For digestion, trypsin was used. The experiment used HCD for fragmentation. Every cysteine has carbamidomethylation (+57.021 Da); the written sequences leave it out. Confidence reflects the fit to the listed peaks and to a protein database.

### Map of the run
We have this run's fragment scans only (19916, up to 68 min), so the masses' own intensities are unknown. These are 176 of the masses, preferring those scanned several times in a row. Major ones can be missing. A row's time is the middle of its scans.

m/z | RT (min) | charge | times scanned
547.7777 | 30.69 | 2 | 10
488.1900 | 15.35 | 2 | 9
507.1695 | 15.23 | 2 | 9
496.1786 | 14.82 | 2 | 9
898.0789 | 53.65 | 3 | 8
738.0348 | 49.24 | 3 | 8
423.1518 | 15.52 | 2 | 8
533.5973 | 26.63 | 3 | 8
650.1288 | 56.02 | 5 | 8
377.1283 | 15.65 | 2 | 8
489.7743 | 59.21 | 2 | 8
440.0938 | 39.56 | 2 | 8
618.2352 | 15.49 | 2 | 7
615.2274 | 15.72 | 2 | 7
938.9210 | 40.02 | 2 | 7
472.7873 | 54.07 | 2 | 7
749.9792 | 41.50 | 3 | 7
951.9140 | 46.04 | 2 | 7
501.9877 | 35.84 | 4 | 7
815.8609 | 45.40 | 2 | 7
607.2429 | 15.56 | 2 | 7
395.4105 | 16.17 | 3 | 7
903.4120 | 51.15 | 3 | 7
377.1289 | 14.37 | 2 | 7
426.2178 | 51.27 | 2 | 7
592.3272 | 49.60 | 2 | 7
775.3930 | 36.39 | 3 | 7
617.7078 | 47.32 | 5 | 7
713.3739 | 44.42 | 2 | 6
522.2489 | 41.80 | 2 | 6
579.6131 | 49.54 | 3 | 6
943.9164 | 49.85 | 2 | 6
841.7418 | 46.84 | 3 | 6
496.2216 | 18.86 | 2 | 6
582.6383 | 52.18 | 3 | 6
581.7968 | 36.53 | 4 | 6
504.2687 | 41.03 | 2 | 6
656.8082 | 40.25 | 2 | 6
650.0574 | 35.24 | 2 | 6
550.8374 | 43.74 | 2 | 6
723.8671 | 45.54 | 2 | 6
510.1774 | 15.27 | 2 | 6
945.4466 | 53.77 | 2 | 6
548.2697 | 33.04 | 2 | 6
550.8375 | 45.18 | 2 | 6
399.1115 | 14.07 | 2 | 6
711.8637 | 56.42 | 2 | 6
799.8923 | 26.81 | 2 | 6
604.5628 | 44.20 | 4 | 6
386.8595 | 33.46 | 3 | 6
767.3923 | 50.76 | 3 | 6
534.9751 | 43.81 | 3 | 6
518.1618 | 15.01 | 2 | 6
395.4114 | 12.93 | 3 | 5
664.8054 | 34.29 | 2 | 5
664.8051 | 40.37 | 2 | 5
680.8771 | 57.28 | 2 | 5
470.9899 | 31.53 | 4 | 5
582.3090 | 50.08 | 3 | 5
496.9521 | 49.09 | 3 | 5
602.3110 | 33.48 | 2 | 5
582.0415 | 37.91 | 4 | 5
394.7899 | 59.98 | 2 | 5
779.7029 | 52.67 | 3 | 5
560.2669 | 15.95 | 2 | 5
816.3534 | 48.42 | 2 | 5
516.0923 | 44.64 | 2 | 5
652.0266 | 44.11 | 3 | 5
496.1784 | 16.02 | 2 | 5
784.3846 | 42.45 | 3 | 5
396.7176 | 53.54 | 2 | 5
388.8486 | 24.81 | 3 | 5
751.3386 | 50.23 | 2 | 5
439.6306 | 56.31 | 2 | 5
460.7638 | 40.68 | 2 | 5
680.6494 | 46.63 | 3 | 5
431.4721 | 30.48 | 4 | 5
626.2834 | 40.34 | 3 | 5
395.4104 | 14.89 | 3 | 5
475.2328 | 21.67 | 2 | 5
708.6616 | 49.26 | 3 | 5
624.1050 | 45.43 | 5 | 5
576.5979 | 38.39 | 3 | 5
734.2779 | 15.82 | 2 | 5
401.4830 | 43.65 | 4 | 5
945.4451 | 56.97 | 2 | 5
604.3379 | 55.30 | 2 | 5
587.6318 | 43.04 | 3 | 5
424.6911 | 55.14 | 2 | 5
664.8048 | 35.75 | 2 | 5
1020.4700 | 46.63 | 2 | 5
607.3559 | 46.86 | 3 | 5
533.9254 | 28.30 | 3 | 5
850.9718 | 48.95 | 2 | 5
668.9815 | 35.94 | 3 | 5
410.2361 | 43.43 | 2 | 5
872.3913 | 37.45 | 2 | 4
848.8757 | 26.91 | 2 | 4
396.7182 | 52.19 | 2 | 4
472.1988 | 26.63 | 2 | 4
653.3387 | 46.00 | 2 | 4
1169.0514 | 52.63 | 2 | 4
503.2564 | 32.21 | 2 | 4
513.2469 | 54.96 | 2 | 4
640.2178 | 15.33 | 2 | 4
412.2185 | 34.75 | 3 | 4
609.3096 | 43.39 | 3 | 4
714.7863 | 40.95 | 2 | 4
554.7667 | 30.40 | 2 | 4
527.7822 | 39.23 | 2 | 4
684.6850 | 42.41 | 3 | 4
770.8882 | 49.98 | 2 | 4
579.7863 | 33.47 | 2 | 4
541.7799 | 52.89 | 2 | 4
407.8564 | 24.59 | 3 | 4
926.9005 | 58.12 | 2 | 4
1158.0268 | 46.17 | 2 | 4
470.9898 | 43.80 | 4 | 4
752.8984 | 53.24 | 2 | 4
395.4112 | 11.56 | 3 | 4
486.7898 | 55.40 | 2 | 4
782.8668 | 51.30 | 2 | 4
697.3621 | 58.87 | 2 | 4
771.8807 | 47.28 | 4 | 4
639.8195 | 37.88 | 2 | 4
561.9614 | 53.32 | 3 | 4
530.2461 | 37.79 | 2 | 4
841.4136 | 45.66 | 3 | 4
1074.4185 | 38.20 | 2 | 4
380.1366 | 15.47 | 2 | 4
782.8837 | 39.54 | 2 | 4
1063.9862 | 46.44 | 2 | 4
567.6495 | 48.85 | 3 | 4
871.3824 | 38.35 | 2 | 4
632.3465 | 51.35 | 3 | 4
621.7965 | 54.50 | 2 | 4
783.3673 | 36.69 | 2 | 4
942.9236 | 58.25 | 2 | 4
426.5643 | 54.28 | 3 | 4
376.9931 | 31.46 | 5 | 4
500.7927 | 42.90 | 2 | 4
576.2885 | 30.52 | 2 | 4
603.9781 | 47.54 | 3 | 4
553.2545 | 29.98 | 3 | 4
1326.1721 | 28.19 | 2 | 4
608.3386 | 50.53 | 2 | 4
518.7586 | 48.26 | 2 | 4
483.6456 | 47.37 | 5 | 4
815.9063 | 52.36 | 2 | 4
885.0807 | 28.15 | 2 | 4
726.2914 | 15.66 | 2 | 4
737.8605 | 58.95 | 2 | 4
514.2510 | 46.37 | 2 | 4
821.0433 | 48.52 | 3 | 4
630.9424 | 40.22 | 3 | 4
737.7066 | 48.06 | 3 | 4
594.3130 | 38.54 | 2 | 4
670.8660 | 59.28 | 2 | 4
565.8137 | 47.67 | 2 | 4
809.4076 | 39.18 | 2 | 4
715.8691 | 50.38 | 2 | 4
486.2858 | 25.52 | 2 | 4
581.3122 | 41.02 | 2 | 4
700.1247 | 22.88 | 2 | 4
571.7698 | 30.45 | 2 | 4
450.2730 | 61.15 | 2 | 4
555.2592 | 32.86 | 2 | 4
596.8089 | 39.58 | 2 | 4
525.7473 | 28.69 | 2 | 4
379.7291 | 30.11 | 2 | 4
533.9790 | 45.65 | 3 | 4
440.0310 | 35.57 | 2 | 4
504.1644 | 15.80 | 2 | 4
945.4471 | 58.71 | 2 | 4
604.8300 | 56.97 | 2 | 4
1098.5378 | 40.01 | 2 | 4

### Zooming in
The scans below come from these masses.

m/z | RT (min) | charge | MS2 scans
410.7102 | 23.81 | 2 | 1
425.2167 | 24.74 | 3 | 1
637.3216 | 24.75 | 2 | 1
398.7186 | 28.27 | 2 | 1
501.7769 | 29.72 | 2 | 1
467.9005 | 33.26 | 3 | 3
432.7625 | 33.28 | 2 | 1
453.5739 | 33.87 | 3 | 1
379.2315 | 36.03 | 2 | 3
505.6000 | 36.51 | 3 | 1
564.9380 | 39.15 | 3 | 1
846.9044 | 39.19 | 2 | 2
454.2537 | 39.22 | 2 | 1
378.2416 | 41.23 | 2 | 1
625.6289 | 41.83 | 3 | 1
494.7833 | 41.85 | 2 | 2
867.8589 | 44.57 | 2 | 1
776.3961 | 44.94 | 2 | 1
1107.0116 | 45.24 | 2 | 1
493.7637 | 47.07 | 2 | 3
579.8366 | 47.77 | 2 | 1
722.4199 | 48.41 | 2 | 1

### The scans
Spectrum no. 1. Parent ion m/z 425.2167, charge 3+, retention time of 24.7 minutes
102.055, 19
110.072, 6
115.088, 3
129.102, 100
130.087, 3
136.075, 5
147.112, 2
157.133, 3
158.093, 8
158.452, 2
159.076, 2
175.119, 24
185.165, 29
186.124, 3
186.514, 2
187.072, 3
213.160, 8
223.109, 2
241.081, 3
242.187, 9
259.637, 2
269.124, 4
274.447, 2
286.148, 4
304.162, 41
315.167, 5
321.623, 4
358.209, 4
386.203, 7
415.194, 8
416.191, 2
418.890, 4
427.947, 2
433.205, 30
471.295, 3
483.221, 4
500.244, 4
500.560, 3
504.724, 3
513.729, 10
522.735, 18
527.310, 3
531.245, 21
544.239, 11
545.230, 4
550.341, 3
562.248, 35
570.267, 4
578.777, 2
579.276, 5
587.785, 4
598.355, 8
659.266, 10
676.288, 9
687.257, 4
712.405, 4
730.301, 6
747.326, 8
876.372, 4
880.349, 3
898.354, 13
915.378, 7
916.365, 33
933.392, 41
What each peak is: {"175.119": "y1", "304.162": "y2", "433.205": "y3", "562.248": "y4", "676.288": "y5", "747.326": "y6", "876.372": "y7", "933.392": "y8", "531.245": "y9++", "587.785": "y10++", "213.160": "b2", "598.355": "b6", "712.405": "b7", "158.093": "y1-NH3", "286.148": "y2-H2O", "415.194": "y3-H2O", "544.239": "y4-H2O", "659.266": "y5-NH3", "730.301": "y6-NH3", "915.378": "y8-H2O", "916.365": "y8-NH3", "522.735": "y9-NH3++", "578.777": "y10-H2O++", "579.276": "y10-NH3++", "185.165": "a2", "159.076": "internal-GE-CO", "186.124": "internal-KG", "187.072": "internal-GE", "242.187": "internal-LK", "315.167": "internal-KGE", "386.203": "internal-KGEA", "102.055": "immonium E"}
Rank 1: VLKGEANEEER (99%)

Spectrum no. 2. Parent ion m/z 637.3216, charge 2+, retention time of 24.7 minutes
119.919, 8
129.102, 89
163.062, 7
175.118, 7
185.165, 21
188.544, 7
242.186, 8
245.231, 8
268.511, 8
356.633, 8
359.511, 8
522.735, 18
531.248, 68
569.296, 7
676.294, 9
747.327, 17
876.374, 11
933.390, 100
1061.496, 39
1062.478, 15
The same neutral mass as scan 1, at another charge and at about the same time. The peaks in common include that scan's y1, y5, y6, y7, y8 and y9++.
What each peak is: {"175.118": "y1", "676.294": "y5", "747.327": "y6", "876.374": "y7", "933.390": "y8", "1061.496": "y9", "531.248": "y9++", "522.735": "y9-NH3++", "185.165": "a2", "242.186": "internal-LK"}
Rank 1: VLKGEANEEER (99%)

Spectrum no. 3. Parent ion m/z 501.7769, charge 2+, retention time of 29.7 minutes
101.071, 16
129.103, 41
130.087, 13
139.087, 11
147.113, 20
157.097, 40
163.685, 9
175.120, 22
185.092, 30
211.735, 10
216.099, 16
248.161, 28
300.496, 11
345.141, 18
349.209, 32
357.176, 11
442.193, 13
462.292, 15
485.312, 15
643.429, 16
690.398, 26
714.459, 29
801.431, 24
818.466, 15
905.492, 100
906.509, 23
What each peak is: {"147.113": "y1", "248.161": "y2", "349.209": "y3", "462.292": "y4", "690.398": "y6", "818.466": "y7", "905.492": "y8", "185.092": "b2", "442.193": "b4", "129.103": "y1-H2O", "130.087": "y1-NH3", "801.431": "y7-NH3", "157.097": "a2", "216.099": "internal-SQ", "345.141": "internal-SQE", "357.176": "internal-QEV", "101.071": "immonium Q"}
Rank 1: PSQEVLTTK (99%)

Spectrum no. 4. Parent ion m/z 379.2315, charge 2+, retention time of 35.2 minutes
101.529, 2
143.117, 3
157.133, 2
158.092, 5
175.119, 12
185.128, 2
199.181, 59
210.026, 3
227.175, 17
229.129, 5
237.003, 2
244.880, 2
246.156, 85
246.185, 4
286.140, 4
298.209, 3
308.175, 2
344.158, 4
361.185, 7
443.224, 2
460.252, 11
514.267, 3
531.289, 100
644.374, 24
What each peak is: {"175.119": "y1", "246.156": "y2", "361.185": "y3", "460.252": "y4", "531.289": "y5", "644.374": "y6", "227.175": "b2", "158.092": "y1-NH3", "229.129": "y2-NH3", "344.158": "y3-NH3", "443.224": "y4-NH3", "514.267": "y5-NH3", "199.181": "a2", "157.133": "internal-LA-CO", "185.128": "internal-LA", "286.140": "internal-AVD"}
Rank 1: LLAVDAR (99%)

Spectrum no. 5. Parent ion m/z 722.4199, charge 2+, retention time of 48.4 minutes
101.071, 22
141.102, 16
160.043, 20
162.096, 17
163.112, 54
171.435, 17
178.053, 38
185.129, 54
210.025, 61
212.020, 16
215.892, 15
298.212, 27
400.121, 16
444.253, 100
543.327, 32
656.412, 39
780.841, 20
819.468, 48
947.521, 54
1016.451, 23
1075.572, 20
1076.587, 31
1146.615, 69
What each peak is: {"444.253": "y4", "543.327": "y5", "656.412": "y6", "819.468": "y7", "947.521": "y8", "1075.572": "y9", "1146.615": "y10", "185.129": "b2", "298.212": "b3", "101.071": "immonium Q"}
Rank 1: LAIAQQYLVPTAR (99%)

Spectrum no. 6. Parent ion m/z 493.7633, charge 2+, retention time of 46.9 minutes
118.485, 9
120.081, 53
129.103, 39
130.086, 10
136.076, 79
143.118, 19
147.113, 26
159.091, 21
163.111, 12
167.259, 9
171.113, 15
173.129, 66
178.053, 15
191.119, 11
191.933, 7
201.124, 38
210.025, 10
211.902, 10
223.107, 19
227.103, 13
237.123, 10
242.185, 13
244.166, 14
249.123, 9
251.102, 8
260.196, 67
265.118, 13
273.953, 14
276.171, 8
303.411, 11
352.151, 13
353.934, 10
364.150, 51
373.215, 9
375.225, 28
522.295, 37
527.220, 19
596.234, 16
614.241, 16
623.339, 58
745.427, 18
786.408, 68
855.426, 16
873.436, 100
What each peak is: {"147.113": "y1", "260.196": "y2", "375.225": "y3", "522.295": "y4", "623.339": "y5", "786.408": "y6", "873.436": "y7", "201.124": "b2", "129.103": "y1-H2O", "130.086": "y1-NH3", "242.185": "y2-H2O", "855.426": "y7-H2O", "173.129": "a2", "223.107": "internal-SY-CO", "237.123": "internal-YT-CO", "249.123": "internal-TF", "251.102": "internal-SY", "265.118": "internal-YT", "352.151": "internal-SYT", "364.150": "internal-TFD", "120.081": "immonium F", "136.076": "immonium Y"}
Rank 1: ISYTFDLK (99%)

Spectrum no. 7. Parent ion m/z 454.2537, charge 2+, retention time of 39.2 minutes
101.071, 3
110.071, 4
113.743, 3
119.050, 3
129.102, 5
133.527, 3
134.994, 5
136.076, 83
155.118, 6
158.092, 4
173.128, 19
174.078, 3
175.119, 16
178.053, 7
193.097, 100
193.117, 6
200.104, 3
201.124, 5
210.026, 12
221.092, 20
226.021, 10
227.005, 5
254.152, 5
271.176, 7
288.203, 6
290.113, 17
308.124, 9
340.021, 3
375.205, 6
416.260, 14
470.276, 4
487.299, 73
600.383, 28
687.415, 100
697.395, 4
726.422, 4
What each peak is: {"175.119": "y1", "288.203": "y2", "416.260": "y3", "487.299": "y4", "600.383": "y5", "687.415": "y6", "221.092": "b2", "308.124": "b3", "158.092": "y1-NH3", "271.176": "y2-NH3", "470.276": "y4-NH3", "290.113": "b3-H2O", "193.097": "a2", "173.128": "internal-SL-CO", "200.104": "internal-AQ", "201.124": "internal-SL", "101.071": "immonium Q", "136.076": "immonium Y"}
Rank 1: GYSLAQIR (99%)

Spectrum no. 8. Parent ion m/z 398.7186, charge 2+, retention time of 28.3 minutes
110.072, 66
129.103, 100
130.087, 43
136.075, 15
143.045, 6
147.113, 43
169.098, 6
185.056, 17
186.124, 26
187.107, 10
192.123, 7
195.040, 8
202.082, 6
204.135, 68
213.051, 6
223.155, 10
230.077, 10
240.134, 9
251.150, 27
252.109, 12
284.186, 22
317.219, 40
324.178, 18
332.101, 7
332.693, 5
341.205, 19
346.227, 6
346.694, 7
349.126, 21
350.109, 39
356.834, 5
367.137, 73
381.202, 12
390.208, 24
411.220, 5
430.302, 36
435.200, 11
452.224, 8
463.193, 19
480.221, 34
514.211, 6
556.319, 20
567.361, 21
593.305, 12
What each peak is: {"147.113": "y1", "204.135": "y2", "317.219": "y3", "430.302": "y4", "567.361": "y5", "284.186": "y5++", "341.205": "y6++", "230.077": "b2", "367.137": "b3", "480.221": "b4", "593.305": "b5", "129.103": "y1-H2O", "130.087": "y1-NH3", "186.124": "y2-H2O", "187.107": "y2-NH3", "332.693": "y6-NH3++", "213.051": "b2-NH3", "349.126": "b3-H2O", "350.109": "b3-NH3", "463.193": "b4-NH3", "202.082": "a2", "452.224": "a4", "390.208": "parent-NH3++", "223.155": "internal-HL-CO", "251.150": "internal-HL", "252.109": "internal-NH", "110.072": "immonium H"}
Rank 1: DNHLLGK (99%)

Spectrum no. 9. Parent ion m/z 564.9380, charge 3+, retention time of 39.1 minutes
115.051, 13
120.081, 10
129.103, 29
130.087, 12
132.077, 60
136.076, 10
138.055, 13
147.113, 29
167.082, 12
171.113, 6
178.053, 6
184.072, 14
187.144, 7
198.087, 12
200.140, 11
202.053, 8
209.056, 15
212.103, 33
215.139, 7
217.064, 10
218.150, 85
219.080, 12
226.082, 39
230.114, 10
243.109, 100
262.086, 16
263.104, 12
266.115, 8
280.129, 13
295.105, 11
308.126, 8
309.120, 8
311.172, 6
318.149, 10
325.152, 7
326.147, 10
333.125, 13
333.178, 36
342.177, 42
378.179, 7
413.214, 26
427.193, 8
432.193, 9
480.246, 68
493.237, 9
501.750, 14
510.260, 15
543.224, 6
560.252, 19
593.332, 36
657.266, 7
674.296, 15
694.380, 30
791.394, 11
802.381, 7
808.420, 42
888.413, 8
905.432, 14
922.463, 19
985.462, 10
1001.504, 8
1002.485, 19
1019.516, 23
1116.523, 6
What each peak is: {"147.113": "y1", "218.150": "y2", "333.178": "y3", "480.246": "y4", "593.332": "y5", "694.380": "y6", "808.420": "y7", "922.463": "y8", "1019.516": "y9", "510.260": "y9++", "243.109": "b2", "342.177": "b3", "413.214": "b4", "560.252": "b5", "674.296": "b6", "129.103": "y1-H2O", "130.087": "y1-NH3", "200.140": "y2-H2O", "791.394": "y7-NH3", "905.432": "y8-NH3", "1001.504": "y9-H2O", "1002.485": "y9-NH3", "501.750": "y9-NH3++", "1116.523": "y10-NH3", "226.082": "b2-NH3", "325.152": "b3-NH3", "543.224": "b5-NH3", "657.266": "b6-NH3", "171.113": "internal-VA", "187.144": "internal-TI-CO", "212.103": "internal-NP", "215.139": "internal-TI", "219.080": "internal-AM[+15.9949]", "262.086": "internal-M[+15.9949]N", "263.104": "internal-FD", "318.149": "internal-VAM[+15.9949]", "326.147": "internal-NPN", "333.125": "internal-AM[+15.9949]N", "427.193": "internal-PNNT", "432.193": "internal-VAM[+15.9949]N", "120.081": "immonium F"}
Rank 1: NQVAM[+15.9949]NPNNTIFDAK (99%)

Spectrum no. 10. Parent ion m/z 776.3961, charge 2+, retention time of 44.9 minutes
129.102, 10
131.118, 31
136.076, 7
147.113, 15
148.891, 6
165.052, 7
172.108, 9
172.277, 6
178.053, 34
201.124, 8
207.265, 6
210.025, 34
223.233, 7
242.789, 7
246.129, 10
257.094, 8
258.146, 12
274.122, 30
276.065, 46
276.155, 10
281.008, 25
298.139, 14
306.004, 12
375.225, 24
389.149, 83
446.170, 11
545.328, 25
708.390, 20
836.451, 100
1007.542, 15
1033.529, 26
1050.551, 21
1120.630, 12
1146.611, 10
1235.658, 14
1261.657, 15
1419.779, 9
What each peak is: no assignments
Rank 1: no reliable match

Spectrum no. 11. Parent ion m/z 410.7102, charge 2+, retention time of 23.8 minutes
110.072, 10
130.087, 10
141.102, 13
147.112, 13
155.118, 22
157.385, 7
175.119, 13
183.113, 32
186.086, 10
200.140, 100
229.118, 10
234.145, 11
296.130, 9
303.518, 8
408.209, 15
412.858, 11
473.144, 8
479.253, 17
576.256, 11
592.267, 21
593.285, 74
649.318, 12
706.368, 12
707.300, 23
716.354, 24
What each peak is: {"147.112": "y1", "234.145": "y2", "408.209": "y4", "479.253": "y5", "593.285": "y6", "706.368": "y7", "130.087": "y1-NH3", "576.256": "y6-NH3", "200.140": "a2", "186.086": "internal-NA"}
Rank 1: NINASSSK (95%)

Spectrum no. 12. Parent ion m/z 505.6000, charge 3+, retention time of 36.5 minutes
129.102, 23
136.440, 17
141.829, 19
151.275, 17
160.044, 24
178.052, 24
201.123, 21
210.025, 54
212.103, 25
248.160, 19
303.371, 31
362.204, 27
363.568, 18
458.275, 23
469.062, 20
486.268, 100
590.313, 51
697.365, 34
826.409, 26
What each peak is: {"248.160": "y2", "362.204": "y3", "590.313": "y5", "486.268": "b4", "697.365": "b6", "826.409": "b7", "129.102": "y1-H2O", "458.275": "a4", "212.103": "internal-PN"}
Rank 1: RDTLPNEVDLNTK (99%)

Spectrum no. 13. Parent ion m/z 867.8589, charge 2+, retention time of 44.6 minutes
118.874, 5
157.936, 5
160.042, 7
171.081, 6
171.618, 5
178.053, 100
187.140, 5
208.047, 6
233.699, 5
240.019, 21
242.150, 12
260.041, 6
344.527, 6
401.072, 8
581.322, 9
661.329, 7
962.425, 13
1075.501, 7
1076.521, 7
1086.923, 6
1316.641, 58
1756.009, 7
What each peak is: no assignments
Rank 1: no reliable match

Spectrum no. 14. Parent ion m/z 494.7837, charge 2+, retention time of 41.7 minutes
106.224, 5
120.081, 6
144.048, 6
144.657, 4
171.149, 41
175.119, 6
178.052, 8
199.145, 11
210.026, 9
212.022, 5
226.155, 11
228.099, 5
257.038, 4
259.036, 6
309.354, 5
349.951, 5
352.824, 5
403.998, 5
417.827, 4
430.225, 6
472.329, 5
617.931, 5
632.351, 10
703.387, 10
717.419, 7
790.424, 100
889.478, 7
What each peak is: {"175.119": "y1", "472.329": "y4", "632.351": "y5", "703.387": "y6", "790.424": "y7", "889.478": "y8", "199.145": "b2", "171.149": "a2"}
Rank 1: VVSACALLR (99%)

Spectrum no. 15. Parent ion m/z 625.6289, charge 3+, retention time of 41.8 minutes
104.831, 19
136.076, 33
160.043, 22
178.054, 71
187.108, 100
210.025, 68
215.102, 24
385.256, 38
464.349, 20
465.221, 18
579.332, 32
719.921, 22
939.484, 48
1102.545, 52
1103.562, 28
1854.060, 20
What each peak is: {"385.256": "y3", "579.332": "y5", "939.484": "y8", "1102.545": "y9", "215.102": "b2", "187.108": "a2", "136.076": "immonium Y"}
Rank 1: DVTEDNVYTCVGHPLR (90%)

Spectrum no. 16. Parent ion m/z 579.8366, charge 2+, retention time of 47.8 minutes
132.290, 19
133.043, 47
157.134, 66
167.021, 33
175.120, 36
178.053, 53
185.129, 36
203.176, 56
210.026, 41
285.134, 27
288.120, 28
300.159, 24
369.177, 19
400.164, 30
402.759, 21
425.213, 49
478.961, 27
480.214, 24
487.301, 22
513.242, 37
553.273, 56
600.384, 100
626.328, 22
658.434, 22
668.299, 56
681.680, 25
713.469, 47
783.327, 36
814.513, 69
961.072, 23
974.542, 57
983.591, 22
What each peak is: {"175.120": "y1", "487.301": "y4", "600.384": "y5", "713.469": "y6", "814.513": "y7", "974.542": "y8", "185.129": "b2", "157.134": "a2", "133.043": "immonium C(cam)"}
Rank 1: ALCTILLAQR (99%)

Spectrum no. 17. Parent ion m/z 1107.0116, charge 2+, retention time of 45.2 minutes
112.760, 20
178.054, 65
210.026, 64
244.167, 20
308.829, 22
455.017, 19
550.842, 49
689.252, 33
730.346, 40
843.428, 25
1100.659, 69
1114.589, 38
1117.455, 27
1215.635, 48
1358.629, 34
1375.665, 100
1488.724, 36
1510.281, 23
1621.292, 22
What each peak is: {"244.167": "y2", "730.346": "y7", "843.428": "y8", "1114.589": "y11", "1215.635": "y12", "1375.665": "y13", "1488.724": "y14", "1358.629": "y13-NH3"}
Rank 1: SSADGGSYICTGTLLNNGNSPK (90%)

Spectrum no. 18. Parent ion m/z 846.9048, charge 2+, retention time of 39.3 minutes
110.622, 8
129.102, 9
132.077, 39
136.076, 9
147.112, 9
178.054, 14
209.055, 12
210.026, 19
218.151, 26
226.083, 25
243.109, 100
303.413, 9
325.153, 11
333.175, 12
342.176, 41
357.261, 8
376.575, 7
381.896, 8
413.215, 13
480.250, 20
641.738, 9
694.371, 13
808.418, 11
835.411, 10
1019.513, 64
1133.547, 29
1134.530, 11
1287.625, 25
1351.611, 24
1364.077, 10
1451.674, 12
Same neutral mass as scan 9, in a different charge state and at about the same time. The peaks in common include that scan's b4, y1, y2, y3, y4, y6, y7 and y9.
What each peak is: {"147.112": "y1", "218.151": "y2", "333.175": "y3", "480.250": "y4", "694.371": "y6", "808.418": "y7", "1019.513": "y9", "1133.547": "y10", "1351.611": "y12", "243.109": "b2", "342.176": "b3", "413.215": "b4", "129.102": "y1-H2O", "1287.625": "y12-CH4SO", "226.083": "b2-NH3", "325.153": "b3-NH3"}
Rank 1: NQVAM[+15.9949]NPNNTIFDAK (98%)

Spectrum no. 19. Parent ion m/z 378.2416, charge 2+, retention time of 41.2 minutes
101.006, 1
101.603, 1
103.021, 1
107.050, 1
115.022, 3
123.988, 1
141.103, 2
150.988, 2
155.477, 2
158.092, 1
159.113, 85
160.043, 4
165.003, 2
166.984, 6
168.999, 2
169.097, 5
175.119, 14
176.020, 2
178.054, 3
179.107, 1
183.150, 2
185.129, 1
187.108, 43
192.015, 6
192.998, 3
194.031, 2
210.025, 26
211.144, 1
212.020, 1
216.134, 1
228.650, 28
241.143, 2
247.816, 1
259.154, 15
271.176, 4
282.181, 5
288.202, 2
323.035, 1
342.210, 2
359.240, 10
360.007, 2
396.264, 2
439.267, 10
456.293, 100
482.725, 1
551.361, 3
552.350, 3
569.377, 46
What each peak is: {"175.119": "y1", "288.202": "y2", "359.240": "y3", "456.293": "y4", "228.650": "y4++", "569.377": "y5", "187.108": "b2", "158.092": "y1-NH3", "271.176": "y2-NH3", "342.210": "y3-NH3", "439.267": "y4-NH3", "552.350": "y5-NH3", "169.097": "b2-H2O", "282.181": "b3-H2O", "159.113": "a2", "183.150": "internal-LP-CO", "185.129": "internal-AL", "211.144": "internal-LP"}
Rank 1: SVLPALR (98%)

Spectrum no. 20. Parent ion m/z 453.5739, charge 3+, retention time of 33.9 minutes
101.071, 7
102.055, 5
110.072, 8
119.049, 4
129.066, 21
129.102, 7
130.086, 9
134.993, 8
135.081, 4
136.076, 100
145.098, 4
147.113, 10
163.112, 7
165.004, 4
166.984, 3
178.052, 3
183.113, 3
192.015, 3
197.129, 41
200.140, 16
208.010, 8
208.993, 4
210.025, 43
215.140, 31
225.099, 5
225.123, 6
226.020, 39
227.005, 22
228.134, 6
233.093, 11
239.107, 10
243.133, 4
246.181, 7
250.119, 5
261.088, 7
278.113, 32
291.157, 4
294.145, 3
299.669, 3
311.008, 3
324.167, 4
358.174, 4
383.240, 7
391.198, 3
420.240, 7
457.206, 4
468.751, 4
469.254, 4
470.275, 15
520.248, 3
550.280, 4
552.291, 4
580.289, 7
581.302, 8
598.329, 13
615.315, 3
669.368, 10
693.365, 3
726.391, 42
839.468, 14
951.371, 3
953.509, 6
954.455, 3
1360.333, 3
What each peak is: {"147.113": "y1", "246.181": "y2", "383.240": "y3", "470.275": "y4", "598.329": "y5", "299.669": "y5++", "669.368": "y6", "726.391": "y7", "839.468": "y8", "420.240": "y8++", "953.509": "y9", "243.133": "b2", "129.102": "y1-H2O", "130.086": "y1-NH3", "581.302": "y5-NH3", "291.157": "y5-NH3++", "468.751": "y9-NH3++", "550.280": "y10-NH3++", "225.123": "b2-H2O", "615.315": "b5-H2O", "102.055": "a1", "215.140": "a2", "129.066": "internal-GA", "200.140": "internal-NL-CO", "225.099": "internal-SH", "228.134": "internal-NL", "250.119": "internal-YN-CO", "278.113": "internal-YN", "324.167": "internal-SHV", "391.198": "internal-IYN", "101.071": "immonium Q", "110.072": "immonium H", "136.076": "immonium Y", "469.254": "y9-NH3++ isotope"}
Rank 1: EIYNLGAQSHVK (99%)

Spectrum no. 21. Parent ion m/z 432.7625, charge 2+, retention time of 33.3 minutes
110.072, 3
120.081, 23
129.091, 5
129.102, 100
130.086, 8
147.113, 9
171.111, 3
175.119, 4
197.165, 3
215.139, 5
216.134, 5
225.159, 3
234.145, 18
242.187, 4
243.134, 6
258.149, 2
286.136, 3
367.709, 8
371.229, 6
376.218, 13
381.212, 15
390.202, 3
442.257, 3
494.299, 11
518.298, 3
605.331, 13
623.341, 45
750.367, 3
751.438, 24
What each peak is: {"147.113": "y1", "234.145": "y2", "381.212": "y3", "494.299": "y4", "623.341": "y5", "751.438": "y6", "376.218": "y6++", "242.187": "b2", "371.229": "b3", "129.102": "y1-H2O", "130.086": "y1-NH3", "216.134": "y2-H2O", "605.331": "y5-H2O", "367.709": "y6-NH3++", "225.159": "b2-NH3", "215.139": "internal-EL-CO", "243.134": "internal-EL", "390.202": "internal-ELF", "518.298": "internal-KELF", "120.081": "immonium F"}
Rank 1: LKELFSK (90%)

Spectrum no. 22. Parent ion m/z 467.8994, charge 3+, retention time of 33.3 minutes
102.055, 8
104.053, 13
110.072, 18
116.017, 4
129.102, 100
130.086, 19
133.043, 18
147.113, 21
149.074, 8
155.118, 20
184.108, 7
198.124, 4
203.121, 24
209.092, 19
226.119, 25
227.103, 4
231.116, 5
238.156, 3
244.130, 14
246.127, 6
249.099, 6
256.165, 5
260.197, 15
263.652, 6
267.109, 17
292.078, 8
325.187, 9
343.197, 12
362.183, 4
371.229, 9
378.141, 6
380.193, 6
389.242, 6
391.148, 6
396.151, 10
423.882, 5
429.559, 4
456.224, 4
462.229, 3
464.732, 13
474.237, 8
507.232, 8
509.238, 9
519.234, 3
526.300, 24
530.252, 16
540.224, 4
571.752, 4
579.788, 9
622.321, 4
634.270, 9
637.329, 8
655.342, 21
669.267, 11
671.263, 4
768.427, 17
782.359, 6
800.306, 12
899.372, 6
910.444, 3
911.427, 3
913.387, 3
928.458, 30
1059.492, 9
What each peak is: {"147.113": "y1", "260.197": "y2", "389.242": "y3", "526.300": "y4", "263.652": "y4++", "655.342": "y5", "768.427": "y6", "928.458": "y7", "464.732": "y7++", "1059.492": "y8", "530.252": "y8++", "579.788": "y9++", "429.559": "y10+++", "244.130": "b2", "343.197": "b3", "474.237": "b4", "634.270": "b5", "507.232": "b8++", "571.752": "b9++", "129.102": "y1-H2O", "130.086": "y1-NH3", "371.229": "y3-H2O", "637.329": "y5-H2O", "910.444": "y7-H2O", "911.427": "y7-NH3", "226.119": "b2-H2O", "227.103": "b2-NH3", "325.187": "b3-H2O", "456.224": "b4-H2O", "462.229": "parent-NH3+++", "203.121": "internal-VM-CO", "231.116": "internal-VM", "249.099": "internal-EH-H2O", "267.109": "internal-EH", "292.078": "internal-MC", "362.183": "internal-IEH-H2O", "378.141": "internal-EHE-H2O", "380.193": "internal-IEH", "391.148": "internal-VMC", "396.151": "internal-EHE", "509.238": "internal-IEHE", "540.224": "internal-CIEH", "102.055": "immonium E", "104.053": "immonium M", "110.072": "immonium H", "133.043": "immonium C(cam)"}
Rank 1: DKVMCIEHEIK (99%)

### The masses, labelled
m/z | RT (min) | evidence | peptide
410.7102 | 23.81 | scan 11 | NINASSSK
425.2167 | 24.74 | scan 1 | VLKGEANEEER
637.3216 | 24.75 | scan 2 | VLKGEANEEER
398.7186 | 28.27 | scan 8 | DNHLLGK
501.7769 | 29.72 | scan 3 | PSQEVLTTK
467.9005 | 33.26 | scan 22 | DKVMCIEHEIK
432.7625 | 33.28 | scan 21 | LKELFSK
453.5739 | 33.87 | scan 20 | EIYNLGAQSHVK
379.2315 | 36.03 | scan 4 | LLAVDAR
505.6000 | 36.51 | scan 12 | RDTLPNEVDLNTK
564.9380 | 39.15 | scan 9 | NQVAM[+15.9949]NPNNTIFDAK
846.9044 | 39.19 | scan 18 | NQVAM[+15.9949]NPNNTIFDAK
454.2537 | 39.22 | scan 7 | GYSLAQIR
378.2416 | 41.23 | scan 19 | SVLPALR
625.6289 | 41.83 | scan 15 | DVTEDNVYTCVGHPLR
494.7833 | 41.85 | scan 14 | VVSACALLR
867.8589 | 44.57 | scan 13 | no label
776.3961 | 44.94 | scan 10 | no label
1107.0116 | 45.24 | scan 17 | SSADGGSYICTGTLLNNGNSPK
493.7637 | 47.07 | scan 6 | ISYTFDLK
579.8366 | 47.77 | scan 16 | ALCTILLAQR
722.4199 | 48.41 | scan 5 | LAIAQQYLVPTAR